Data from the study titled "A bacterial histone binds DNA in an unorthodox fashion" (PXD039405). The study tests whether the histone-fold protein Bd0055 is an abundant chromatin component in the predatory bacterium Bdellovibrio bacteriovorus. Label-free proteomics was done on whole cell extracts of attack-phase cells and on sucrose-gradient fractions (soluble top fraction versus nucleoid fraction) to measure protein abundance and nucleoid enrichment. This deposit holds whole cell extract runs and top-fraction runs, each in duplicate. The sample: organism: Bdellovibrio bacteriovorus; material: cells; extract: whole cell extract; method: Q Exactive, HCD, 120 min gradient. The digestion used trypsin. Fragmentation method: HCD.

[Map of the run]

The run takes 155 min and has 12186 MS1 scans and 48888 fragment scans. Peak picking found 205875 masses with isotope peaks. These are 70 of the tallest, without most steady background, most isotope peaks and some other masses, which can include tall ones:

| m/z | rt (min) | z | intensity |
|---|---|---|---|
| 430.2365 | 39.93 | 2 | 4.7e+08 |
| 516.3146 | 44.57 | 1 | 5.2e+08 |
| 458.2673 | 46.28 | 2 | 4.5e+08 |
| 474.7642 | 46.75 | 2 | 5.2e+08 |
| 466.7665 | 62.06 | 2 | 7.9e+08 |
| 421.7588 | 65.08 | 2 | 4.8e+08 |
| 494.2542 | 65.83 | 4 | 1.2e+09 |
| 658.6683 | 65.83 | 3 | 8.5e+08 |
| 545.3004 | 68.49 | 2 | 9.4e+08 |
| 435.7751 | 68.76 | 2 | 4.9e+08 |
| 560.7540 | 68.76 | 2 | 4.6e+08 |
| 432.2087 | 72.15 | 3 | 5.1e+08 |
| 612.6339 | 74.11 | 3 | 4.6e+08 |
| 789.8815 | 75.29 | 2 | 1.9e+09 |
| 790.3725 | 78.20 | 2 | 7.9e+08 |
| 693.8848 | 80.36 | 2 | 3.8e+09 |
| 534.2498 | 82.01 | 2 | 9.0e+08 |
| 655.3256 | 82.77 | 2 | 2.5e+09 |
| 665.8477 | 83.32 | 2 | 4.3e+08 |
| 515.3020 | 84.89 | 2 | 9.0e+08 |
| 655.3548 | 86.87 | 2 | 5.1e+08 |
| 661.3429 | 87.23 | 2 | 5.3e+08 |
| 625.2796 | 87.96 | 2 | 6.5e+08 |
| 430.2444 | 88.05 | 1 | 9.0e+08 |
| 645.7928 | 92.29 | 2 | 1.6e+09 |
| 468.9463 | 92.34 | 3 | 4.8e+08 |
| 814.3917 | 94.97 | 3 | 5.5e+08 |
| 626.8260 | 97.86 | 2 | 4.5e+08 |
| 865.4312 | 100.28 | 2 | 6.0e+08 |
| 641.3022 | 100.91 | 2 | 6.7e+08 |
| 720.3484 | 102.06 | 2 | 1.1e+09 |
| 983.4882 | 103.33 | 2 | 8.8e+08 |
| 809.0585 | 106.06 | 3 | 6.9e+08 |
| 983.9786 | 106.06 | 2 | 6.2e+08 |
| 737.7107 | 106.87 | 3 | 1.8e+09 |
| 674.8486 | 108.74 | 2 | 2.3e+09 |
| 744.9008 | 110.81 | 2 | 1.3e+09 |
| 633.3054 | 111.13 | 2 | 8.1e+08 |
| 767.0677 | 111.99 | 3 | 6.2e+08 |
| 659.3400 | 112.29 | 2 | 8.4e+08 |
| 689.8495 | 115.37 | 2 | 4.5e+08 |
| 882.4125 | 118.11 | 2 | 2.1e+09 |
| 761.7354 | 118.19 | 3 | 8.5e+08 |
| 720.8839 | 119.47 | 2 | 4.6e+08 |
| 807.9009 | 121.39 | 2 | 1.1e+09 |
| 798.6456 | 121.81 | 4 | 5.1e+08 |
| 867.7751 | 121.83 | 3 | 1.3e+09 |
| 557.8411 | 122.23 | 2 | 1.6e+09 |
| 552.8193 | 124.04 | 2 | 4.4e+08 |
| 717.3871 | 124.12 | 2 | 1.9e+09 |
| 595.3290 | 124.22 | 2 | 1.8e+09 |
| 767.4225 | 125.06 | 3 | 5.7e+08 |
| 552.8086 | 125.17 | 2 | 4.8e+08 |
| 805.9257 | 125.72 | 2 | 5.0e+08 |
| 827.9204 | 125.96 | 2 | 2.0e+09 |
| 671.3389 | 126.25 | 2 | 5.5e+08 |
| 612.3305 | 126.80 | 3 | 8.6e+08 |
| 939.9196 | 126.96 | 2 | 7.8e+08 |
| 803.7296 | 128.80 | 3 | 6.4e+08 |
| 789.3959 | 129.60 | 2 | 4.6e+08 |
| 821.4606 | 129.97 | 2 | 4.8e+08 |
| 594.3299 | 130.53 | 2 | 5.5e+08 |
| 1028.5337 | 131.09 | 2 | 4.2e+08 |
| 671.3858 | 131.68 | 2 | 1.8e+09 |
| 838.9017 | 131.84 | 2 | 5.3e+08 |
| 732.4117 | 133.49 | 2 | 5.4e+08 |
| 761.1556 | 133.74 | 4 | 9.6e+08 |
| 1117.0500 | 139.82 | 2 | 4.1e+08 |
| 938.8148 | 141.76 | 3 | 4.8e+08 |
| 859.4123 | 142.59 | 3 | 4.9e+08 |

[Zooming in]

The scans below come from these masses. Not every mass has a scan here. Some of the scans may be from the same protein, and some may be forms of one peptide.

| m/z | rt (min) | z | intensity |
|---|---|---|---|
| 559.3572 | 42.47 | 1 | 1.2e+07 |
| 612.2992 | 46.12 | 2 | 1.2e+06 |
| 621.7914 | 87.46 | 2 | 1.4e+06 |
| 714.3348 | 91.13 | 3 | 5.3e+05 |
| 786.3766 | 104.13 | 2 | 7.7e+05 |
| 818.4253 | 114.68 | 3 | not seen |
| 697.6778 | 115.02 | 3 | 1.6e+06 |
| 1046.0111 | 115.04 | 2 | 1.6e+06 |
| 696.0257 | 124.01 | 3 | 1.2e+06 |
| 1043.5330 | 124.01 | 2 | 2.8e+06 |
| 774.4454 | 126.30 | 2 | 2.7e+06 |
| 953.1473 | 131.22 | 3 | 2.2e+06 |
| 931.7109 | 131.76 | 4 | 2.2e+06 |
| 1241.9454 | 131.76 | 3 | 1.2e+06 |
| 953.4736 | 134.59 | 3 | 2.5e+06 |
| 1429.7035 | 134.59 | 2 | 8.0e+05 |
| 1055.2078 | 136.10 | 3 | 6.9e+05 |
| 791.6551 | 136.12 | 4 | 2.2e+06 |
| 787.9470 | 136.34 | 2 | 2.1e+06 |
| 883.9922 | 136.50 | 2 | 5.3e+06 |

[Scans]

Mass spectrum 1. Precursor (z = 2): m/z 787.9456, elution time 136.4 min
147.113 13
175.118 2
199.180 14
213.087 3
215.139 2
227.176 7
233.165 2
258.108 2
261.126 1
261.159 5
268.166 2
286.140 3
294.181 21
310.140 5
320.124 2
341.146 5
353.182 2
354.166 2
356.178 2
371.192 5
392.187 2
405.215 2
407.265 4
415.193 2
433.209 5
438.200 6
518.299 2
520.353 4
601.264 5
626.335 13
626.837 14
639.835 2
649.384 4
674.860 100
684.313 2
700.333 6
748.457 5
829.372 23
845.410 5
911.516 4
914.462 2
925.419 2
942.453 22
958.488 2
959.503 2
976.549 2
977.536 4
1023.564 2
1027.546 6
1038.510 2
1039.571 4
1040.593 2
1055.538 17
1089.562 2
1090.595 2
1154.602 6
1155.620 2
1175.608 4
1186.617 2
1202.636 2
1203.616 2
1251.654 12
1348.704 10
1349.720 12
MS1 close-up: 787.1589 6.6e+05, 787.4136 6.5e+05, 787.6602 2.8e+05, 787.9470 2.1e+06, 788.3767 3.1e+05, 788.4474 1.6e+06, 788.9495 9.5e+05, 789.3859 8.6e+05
Match: ILPPDQYVELLFK (0.99)
From: Heme chaperone HemW (B9G79_00385, A0A1Z3N425)
Ions assigned: 147.113 y1, 199.180 a2, 213.087 int PD, 227.176 b2, 233.165 int LF-CO, 261.159 int LF, 294.181 y2, 310.140 int PPD, 341.146 int PDQ, 407.265 y3, 438.200 int PPDQ, 518.299 b5-H2O, 520.353 y4, 601.264 int PPDQY, 626.335 y10^2, 626.837 y10^2 iso1, 649.384 y5, 674.860 y11^2, 700.333 int PPDQYV, 748.457 y6, 911.516 y7, 1027.546 a9, 1038.510 b9-NH3, 1039.571 y8, 1055.538 b9, 1154.602 y9, 1251.654 y10, 1348.704 y11

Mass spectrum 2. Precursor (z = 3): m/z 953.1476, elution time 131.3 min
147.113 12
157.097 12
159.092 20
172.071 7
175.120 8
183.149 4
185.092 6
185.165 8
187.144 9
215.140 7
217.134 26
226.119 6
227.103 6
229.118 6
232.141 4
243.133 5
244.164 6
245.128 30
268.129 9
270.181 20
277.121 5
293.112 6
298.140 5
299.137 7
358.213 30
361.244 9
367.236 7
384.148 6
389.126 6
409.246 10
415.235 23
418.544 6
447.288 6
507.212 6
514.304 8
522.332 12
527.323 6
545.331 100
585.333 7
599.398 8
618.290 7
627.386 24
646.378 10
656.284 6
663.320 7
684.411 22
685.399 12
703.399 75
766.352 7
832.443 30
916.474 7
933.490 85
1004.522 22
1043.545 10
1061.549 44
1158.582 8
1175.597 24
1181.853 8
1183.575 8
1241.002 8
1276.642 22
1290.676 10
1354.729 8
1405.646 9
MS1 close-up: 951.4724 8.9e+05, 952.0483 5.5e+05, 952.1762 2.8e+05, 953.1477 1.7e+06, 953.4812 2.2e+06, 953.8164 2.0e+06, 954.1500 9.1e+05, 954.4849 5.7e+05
Match: GVLPFLGLGGGYTGYETNGATEGTPSTIK (0.99)
From: Outer membrane protein (Bd0883, Q6MPH1)
Ions assigned: 147.113 y1, 157.097 b2, 172.071 int NG, 185.092 int PS, 187.144 int TI-CO, 215.140 int TI, 217.134 int PF-CO, 245.128 int PF, 270.181 b3, 293.112 int YE, 358.213 int LPF, 361.244 y3, 367.236 b4, 415.235 int PFLG, 514.304 b5, 527.323 y5-H2O, 545.331 y5, 627.386 b6, 646.378 y6, 684.411 b7, 703.399 y7, 832.443 y8, 933.490 y9, 1004.522 y10, 1043.545 y11-H2O, 1061.549 y11, 1175.597 y12, 1276.642 y13

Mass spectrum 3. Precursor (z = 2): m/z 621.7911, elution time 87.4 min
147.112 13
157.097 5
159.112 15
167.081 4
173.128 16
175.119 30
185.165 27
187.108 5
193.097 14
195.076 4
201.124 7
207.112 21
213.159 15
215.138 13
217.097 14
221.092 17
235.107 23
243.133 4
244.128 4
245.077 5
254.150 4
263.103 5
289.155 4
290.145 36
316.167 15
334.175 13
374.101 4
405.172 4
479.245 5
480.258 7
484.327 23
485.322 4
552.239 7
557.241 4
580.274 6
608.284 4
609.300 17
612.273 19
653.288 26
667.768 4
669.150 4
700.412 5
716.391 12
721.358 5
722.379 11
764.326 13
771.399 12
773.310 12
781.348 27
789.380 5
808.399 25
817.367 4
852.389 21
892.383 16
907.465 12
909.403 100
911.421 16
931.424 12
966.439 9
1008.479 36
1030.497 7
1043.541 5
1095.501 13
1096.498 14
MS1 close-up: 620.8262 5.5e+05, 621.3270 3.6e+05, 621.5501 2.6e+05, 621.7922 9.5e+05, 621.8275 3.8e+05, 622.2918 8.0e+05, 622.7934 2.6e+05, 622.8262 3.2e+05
Match: FSVGAQTFDDR (0.99)
From: Heme chaperone HemW (B9G79_00385, A0A1Z3N425)
Ions assigned: 157.097 int VG, 159.112 int SV-CO, 175.119 y1, 187.108 int SV, 207.112 a2, 217.097 b2-H2O, 235.107 b2, 244.128 int SVG, 263.103 int FD, 290.145 y2, 316.167 b3-H2O, 334.175 b3, 405.172 y3, 552.239 y4, 653.288 y5, 764.326 y6-NH3, 781.348 y6, 852.389 y7, 892.383 y8-NH3, 909.403 y8, 1008.479 y9, 1095.501 y10, 1096.498 y10 iso1

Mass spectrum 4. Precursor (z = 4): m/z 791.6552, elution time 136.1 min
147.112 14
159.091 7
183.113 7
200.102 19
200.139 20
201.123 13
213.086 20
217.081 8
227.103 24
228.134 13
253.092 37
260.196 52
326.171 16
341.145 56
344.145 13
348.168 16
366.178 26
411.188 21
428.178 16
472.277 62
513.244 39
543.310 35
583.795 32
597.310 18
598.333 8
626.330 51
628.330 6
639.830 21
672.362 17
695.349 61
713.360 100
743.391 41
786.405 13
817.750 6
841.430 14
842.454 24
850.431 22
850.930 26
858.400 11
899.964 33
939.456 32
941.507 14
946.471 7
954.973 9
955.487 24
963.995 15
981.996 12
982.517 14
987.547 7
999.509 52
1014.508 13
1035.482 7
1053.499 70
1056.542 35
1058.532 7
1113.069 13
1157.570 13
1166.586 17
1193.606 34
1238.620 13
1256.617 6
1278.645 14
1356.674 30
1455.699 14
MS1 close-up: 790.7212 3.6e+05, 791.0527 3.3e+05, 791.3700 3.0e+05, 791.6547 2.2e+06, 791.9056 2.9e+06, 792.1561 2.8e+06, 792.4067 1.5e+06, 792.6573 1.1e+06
Match: HDIFLSPENIAQVETLYHDVVAEAPDLK (0.99)
From: Adenylate cyclase (cyaK, Q6MJX6)
Ions assigned: 147.112 y1, 183.113 int LS-H2O, 200.102 int AQ, 200.139 int NI-CO, 201.123 int LS, 213.086 int PD, 227.103 int PE, 228.134 int NI, 253.092 b2, 260.196 y2, 326.171 int PDL, 341.145 int PEN, 348.168 b3-H2O, 366.178 b3, 428.178 int SPEN, 472.277 y4, 513.244 b4, 543.310 y5, 583.795 b10^2, 597.310 y11^2, 598.333 a5, 626.330 b5, 672.362 y6, 695.349 b6-H2O, 713.360 b6, 743.391 y7, 817.750 y22^3, 841.430 y15-H2O^2, 842.454 y8, 850.431 y15^2, 850.930 y15^2 iso1, 899.964 y16^2, 939.456 b8, 954.973 y17-H2O^2, 955.487 y17-NH3^2, 963.995 y17^2, 999.509 y18^2, 1035.482 b9-H2O, 1053.499 b9, 1056.542 y10, 1113.069 y20^2, 1166.586 b10, 1193.606 y11, 1356.674 y12

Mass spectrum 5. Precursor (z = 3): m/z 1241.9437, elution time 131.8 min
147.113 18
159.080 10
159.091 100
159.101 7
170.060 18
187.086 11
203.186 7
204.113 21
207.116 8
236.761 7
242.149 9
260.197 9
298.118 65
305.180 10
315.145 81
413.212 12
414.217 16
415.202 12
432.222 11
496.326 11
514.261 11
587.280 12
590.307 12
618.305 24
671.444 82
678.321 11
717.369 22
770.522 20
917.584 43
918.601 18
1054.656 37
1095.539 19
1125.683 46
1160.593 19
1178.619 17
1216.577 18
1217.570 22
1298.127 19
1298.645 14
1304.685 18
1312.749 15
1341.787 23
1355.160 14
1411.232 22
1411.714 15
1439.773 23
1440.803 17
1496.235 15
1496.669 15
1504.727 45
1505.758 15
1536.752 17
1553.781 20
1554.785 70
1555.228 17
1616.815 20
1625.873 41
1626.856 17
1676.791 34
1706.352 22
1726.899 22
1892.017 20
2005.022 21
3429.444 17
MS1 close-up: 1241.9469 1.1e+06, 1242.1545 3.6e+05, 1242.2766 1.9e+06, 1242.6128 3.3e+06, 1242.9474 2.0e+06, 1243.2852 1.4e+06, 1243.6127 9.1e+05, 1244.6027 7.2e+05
Match: WQFGVVGNQLYNQGENYTADQADAHFVGLQLLK (0.99)
From: Outer membrane protein (Bd0883, Q6MPH1)
Ions assigned: 147.113 y1, 159.091 Imm-W, 242.149 int QL, 260.197 y2, 298.118 b2-NH3, 315.145 b2, 413.212 int GNQL, 432.222 int QFGV, 590.307 a5, 618.305 b5, 671.444 y6, 717.369 b6, 770.522 y7, 917.584 y8, 1054.656 y9, 1095.539 y20^2, 1125.683 y10, 1216.577 y22^2, 1298.127 y23^2, 1439.773 y13, 1553.781 y28^2, 1625.873 y15, 1726.899 y16

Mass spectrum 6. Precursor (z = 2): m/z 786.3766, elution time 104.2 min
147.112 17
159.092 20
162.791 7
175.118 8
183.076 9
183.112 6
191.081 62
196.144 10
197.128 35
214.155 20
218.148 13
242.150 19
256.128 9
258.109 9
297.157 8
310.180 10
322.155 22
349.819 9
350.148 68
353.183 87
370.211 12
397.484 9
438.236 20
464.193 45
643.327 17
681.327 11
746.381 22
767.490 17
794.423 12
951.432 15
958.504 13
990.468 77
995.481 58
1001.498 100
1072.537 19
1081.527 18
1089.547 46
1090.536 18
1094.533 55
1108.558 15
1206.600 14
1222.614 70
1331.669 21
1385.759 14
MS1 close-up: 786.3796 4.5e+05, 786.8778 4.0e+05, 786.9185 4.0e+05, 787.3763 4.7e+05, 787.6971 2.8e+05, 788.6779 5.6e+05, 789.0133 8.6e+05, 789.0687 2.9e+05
Match: YWNINSINEYQK (0.99)
From: Heme chaperone HemW (B9G79_00385, A0A1Z3N425)
Ions assigned: 147.112 y1, 159.092 Imm-W, 322.155 a2, 350.148 b2, 438.236 y3, 464.193 b3, 681.327 y5, 995.481 y8, 1090.536 y9-H2O, 1108.558 y9, 1222.614 y10

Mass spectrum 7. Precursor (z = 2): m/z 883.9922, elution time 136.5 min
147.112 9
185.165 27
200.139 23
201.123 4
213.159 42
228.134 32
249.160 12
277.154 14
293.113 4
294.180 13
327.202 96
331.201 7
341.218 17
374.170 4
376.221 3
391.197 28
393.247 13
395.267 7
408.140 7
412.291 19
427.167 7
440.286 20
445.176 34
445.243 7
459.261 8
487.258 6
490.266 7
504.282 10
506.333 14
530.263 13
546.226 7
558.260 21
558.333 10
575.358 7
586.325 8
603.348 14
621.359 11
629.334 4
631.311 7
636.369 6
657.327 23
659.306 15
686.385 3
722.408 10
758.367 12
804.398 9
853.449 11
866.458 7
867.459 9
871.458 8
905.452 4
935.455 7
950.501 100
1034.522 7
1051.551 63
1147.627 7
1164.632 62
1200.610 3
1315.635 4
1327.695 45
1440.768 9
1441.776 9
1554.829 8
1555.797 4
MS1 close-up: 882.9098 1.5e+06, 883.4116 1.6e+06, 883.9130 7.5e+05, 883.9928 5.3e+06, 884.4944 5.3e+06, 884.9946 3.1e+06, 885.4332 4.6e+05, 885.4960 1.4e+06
Match: VLNLYLTPMTDIVFK (0.99)
From: Adenylate cyclase (cyaK, Q6MJX6)
Ions assigned: 147.112 y1, 185.165 a2, 200.139 int LN-CO, 213.159 b2, 228.134 int LN, 277.154 y2-NH3, 294.180 y2, 327.202 b3, 341.218 int LNL, 376.221 y3-NH3, 391.197 int NLY, 393.247 y3, 412.291 a4, 440.286 b4, 445.176 int PMTD, 504.282 int LNLY, 506.333 y4, 558.260 int PMTDI, 575.358 a5, 586.325 b5-NH3, 603.348 b5, 621.359 y5, 657.327 int PMTDIV, 722.408 y6, 853.449 y7, 950.501 y8, 1034.522 y9-NH3, 1051.551 y9, 1164.632 y10, 1327.695 y11, 1440.768 y12, 1441.776 y12 iso1, 1554.829 y13

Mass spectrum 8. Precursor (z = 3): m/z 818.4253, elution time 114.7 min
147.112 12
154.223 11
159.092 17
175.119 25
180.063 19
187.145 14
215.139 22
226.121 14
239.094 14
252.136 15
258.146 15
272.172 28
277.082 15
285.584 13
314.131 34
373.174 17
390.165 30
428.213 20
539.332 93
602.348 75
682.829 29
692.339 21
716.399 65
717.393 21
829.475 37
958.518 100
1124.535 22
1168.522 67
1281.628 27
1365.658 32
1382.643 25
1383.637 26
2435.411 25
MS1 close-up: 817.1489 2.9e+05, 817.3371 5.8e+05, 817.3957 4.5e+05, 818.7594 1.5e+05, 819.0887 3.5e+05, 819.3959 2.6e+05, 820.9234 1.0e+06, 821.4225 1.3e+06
Match: YGFTTRPDTEITIEINPATVSK (0.90)
From: Heme chaperone HemW (B9G79_00385, A0A1Z3N425)
Ions assigned: 147.112 y1, 187.145 int IT-CO, 215.139 int IT, 602.348 y6, 682.829 b12-H2O^2, 716.399 y7, 829.475 y8, 958.518 y9, 1168.522 b10, 1382.643 b12, 1383.637 b12 iso1

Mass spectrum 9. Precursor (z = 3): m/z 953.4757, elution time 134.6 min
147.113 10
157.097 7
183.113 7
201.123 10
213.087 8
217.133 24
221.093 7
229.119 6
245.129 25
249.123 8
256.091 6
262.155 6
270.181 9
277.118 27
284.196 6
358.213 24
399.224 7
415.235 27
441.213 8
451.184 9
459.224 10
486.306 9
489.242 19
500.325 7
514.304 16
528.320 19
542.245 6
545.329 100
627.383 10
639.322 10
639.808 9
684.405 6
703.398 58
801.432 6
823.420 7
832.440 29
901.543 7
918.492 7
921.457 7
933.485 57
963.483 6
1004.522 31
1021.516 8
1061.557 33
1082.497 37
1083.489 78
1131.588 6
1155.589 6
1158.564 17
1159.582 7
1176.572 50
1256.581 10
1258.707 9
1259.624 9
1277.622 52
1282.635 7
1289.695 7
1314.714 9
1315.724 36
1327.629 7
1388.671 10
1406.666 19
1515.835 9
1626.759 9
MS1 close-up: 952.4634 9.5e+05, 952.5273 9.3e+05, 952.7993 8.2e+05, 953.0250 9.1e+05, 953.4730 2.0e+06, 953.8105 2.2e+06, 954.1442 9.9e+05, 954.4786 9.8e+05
Compared with scan 2, this peptide measures about 0.98 Da heavier. Recurring here: scan 2's b7, y1, y5, y7, y8, y9, y10 and y11. Shifted by that mass: scan 2's y12 to 1176.572, y13 to 1277.622.
Match: GVLPFLGLGGGYTGYETN(+0.98)GATEGTPSTIK (0.99)
From: Outer membrane protein (Bd0883, Q6MPH1)
Ions assigned: 147.113 y1, 157.097 b2, 217.133 int PF-CO, 221.093 int GY, 245.129 int PF, 270.181 b3, 284.196 int LGL, 358.213 int LPF, 399.224 int PSTI, 415.235 int PFLG, 451.184 int TGYE, 486.306 a5, 514.304 b5, 528.320 int PFLGL, 545.329 y5, 627.383 b6, 639.322 y13^2, 684.405 b7, 703.398 y7, 832.440 y8, 933.485 y9, 1004.522 y10, 1061.557 y11, 1158.564 y12-H2O, 1176.572 y12, 1259.624 y13-H2O, 1277.622 y13, 1289.695 b14, 1388.671 y14-H2O, 1406.666 y14, 1626.759 y16

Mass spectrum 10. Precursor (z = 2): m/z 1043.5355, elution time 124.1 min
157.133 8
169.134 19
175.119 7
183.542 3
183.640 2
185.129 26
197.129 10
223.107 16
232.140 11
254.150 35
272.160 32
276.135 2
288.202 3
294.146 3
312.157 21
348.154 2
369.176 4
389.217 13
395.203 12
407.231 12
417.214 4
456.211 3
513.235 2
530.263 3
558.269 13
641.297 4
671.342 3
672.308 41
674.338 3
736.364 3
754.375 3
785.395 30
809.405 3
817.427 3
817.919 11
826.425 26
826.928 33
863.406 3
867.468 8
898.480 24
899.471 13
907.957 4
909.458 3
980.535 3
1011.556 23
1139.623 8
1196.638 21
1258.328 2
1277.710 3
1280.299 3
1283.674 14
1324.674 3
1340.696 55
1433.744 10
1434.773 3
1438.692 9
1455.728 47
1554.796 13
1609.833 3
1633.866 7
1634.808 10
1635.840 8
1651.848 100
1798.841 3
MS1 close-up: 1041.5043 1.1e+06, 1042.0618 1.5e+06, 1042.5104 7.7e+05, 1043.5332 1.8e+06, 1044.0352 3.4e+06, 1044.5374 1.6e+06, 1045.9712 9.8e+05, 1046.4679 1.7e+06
Match: IASYPVDGSGQLLINYYGR (0.99)
From: Adenylate cyclase (cyaK, Q6MJX6)
Ions assigned: 157.133 a2, 169.134 int PV-CO, 175.119 y1, 185.129 b2, 197.129 int PV, 232.140 y2, 254.150 b3-H2O, 272.160 b3, 312.157 int PVD, 348.154 int SYP, 369.176 int PVDG, 395.203 y3, 417.214 b4-H2O, 456.211 int PVDGS, 558.269 y4, 672.308 y5, 785.395 y6, 817.427 y15-H2O^2, 817.919 y15-NH3^2, 826.425 y15^2, 826.928 y15^2 iso1, 898.480 y7, 907.957 y16^2, 1011.556 y8, 1139.623 y9, 1196.638 y10, 1283.674 y11, 1340.696 y12, 1438.692 y13-NH3, 1455.728 y13, 1554.796 y14, 1634.808 y15-NH3, 1651.848 y15

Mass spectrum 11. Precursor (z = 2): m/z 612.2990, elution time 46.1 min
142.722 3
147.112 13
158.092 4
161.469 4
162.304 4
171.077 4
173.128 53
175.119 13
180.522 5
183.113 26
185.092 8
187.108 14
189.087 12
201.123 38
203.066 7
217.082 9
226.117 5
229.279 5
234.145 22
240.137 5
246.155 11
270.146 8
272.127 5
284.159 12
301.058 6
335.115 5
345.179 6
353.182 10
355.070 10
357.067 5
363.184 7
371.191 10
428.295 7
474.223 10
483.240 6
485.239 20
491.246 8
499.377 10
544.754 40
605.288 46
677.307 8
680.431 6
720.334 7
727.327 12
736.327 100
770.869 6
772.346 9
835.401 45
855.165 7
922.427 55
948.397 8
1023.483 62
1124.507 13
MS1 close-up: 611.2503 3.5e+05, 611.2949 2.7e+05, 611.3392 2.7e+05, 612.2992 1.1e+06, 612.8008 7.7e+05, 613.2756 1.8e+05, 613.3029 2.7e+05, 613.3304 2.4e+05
Match: VTTSVMNQESK (0.99)
From: Adenylate cyclase (cyaK, Q6MJX6)
Ions assigned: 147.112 y1, 171.077 int TS-H2O, 173.128 a2, 183.113 b2-H2O, 187.108 int SV, 189.087 int TS, 201.123 b2, 217.082 int ES, 234.145 y2, 284.159 b3-H2O, 345.179 y3-H2O, 363.184 y3, 371.191 b4-H2O, 474.223 y4-NH3, 491.246 y4, 605.288 y5, 736.327 y6, 835.401 y7, 922.427 y8, 1023.483 y9

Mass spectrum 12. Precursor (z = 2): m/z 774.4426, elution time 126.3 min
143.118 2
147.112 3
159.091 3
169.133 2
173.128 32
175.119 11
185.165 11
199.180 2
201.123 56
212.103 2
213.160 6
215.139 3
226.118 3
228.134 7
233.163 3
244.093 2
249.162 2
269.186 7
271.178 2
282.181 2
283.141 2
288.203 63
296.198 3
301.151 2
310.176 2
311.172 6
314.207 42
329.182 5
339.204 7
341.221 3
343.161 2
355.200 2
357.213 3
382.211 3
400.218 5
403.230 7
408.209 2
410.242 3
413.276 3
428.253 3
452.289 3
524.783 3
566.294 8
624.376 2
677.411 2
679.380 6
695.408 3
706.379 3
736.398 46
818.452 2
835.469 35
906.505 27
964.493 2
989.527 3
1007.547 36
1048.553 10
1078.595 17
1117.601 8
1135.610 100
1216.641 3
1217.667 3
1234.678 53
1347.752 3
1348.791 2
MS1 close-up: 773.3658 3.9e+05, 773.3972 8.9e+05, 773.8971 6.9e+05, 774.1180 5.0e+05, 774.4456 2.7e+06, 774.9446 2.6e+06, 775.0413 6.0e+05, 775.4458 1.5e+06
Match: SLIVGATAVGLYDLR (0.99)
From: Adenylate cyclase (cyaK, Q6MJX6)
Ions assigned: 173.128 a2, 175.119 y1, 185.165 int IV-CO, 201.123 b2, 213.160 int IV, 228.134 int VGA, 271.178 y2-NH3, 288.203 y2, 296.198 b3-H2O, 301.151 int GATA, 314.207 b3, 329.182 int VGAT, 341.221 int IVGA, 403.230 y3, 413.276 b4, 452.289 b5-H2O, 566.294 y4, 624.376 b7-H2O, 679.380 y5, 695.408 b8-H2O, 736.398 y6, 835.469 y7, 906.505 y8, 1007.547 y9, 1078.595 y10, 1117.601 y11-H2O, 1135.610 y11, 1234.678 y12, 1347.752 y13

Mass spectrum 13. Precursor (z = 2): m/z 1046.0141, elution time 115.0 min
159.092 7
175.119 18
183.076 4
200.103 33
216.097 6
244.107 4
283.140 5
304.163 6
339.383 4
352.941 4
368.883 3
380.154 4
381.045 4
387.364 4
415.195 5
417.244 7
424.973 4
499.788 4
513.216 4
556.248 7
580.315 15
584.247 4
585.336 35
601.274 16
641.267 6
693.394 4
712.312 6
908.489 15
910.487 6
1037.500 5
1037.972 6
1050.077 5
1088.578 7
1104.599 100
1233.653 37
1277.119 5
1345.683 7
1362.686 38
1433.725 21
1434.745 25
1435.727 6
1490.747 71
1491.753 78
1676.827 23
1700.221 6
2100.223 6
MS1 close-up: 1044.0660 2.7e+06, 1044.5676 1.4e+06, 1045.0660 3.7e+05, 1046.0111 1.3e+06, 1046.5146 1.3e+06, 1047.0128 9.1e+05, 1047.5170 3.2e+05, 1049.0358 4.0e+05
Match: AQTNWGAEEPVSQLYIER (0.99)
From: Adenylate cyclase (cyaK, Q6MJX6)
Ions assigned: 159.092 Imm-W, 175.119 y1, 183.076 b2-NH3, 200.103 b2, 216.097 int TN, 244.107 int WG, 283.140 b3-H2O, 304.163 y2, 415.195 b4, 417.244 y3, 580.315 y4, 584.247 b5-NH3, 601.274 b5, 641.267 b6-NH3, 693.394 y5, 712.312 b7-NH3, 908.489 y7, 1037.500 parent-NH3^2, 1104.599 y9, 1233.653 y10, 1345.683 y11-NH3, 1362.686 y11, 1433.725 y12, 1490.747 y13, 1491.753 y13 iso1, 1676.827 y14

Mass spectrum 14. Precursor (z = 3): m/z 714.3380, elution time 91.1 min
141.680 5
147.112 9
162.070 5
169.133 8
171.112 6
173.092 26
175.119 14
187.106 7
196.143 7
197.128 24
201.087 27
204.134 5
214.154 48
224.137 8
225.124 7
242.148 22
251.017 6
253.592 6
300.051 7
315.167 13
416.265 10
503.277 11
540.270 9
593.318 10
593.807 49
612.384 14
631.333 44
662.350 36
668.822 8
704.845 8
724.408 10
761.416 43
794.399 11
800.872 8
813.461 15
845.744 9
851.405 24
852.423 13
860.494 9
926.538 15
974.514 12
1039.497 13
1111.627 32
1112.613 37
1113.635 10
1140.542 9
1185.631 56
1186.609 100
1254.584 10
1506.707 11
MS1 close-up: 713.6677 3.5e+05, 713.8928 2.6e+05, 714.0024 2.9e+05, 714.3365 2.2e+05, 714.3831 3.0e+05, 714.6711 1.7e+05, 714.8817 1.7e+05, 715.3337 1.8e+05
Match: AELGTFEHNTSTGYGAAWAR selected as M+2 (0.90)
From: Isopenicillin N epimerase (Bd2034, Q6MLH6)
Ions assigned: 173.092 a2, 175.119 y1, 201.087 b2, 503.277 y4, 631.333 y6, 794.399 y7, 851.405 y8, 1039.497 y10, 1140.542 y11, 1254.584 y12

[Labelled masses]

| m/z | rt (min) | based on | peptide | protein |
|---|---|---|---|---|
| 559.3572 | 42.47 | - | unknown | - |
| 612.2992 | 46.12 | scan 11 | VTTSVMNQESK | cyaK |
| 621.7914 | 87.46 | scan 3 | FSVGAQTFDDR | Heme chaperone HemW (A0A1Z3N425) |
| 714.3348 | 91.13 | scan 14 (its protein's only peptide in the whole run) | AELGTFEHNTSTGYGAAWAR selected as M+2 | Isopenicillin N epimerase (Q6MLH6) (rests on one peptide) |
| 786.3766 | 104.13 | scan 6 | YWNINSINEYQK | Heme chaperone HemW (A0A1Z3N425) |
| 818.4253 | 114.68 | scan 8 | YGFTTRPDTEITIEINPATVSK | Heme chaperone HemW (A0A1Z3N425) |
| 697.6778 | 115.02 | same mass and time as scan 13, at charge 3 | AQTNWGAEEPVSQLYIER | cyaK |
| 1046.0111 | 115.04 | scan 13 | AQTNWGAEEPVSQLYIER | cyaK |
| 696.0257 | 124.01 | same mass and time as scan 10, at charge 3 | IASYPVDGSGQLLINYYGR | cyaK |
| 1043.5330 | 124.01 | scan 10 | IASYPVDGSGQLLINYYGR | cyaK |
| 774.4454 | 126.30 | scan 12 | SLIVGATAVGLYDLR | cyaK |
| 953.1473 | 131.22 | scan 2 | GVLPFLGLGGGYTGYETNGATEGTPSTIK | Outer membrane protein (Q6MPH1) |
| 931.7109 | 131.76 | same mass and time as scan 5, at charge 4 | WQFGVVGNQLYNQGENYTADQADAHFVGLQLLK | Outer membrane protein (Q6MPH1) |
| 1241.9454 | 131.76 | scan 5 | WQFGVVGNQLYNQGENYTADQADAHFVGLQLLK | Outer membrane protein (Q6MPH1) |
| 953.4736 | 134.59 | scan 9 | GVLPFLGLGGGYTGYETN(+0.98)GATEGTPSTIK | Outer membrane protein (Q6MPH1) |
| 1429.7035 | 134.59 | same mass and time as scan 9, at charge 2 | GVLPFLGLGGGYTGYETN(+0.98)GATEGTPSTIK | Outer membrane protein (Q6MPH1) |
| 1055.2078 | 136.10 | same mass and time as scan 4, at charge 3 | HDIFLSPENIAQVETLYHDVVAEAPDLK | cyaK |
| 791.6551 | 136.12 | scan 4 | HDIFLSPENIAQVETLYHDVVAEAPDLK | cyaK |
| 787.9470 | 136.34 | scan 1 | ILPPDQYVELLFK | Heme chaperone HemW (A0A1Z3N425) |
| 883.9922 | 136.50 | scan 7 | VLNLYLTPMTDIVFK | cyaK |

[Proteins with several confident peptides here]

- Scans 1, 3, 6 and 8: 4 peptides of Heme chaperone HemW (B9G79_00385, A0A1Z3N425). These scans cover residues 29-41, 83-104, 118-128 and 273-284 of its 390 residues.
- Scans 2, 5 and 9: 2 peptides of Outer membrane protein (Bd0883, Q6MPH1). These scans cover residues 41-69 and 122-154 of its 368 residues.
- Scans 4, 7, 10, 11, 12 and 13: 6 peptides of Adenylate cyclase (cyaK, Q6MJX6). These scans cover residues 249-276, 393-411, 432-442, 461-475, 649-663 and 842-859 of its 881 residues.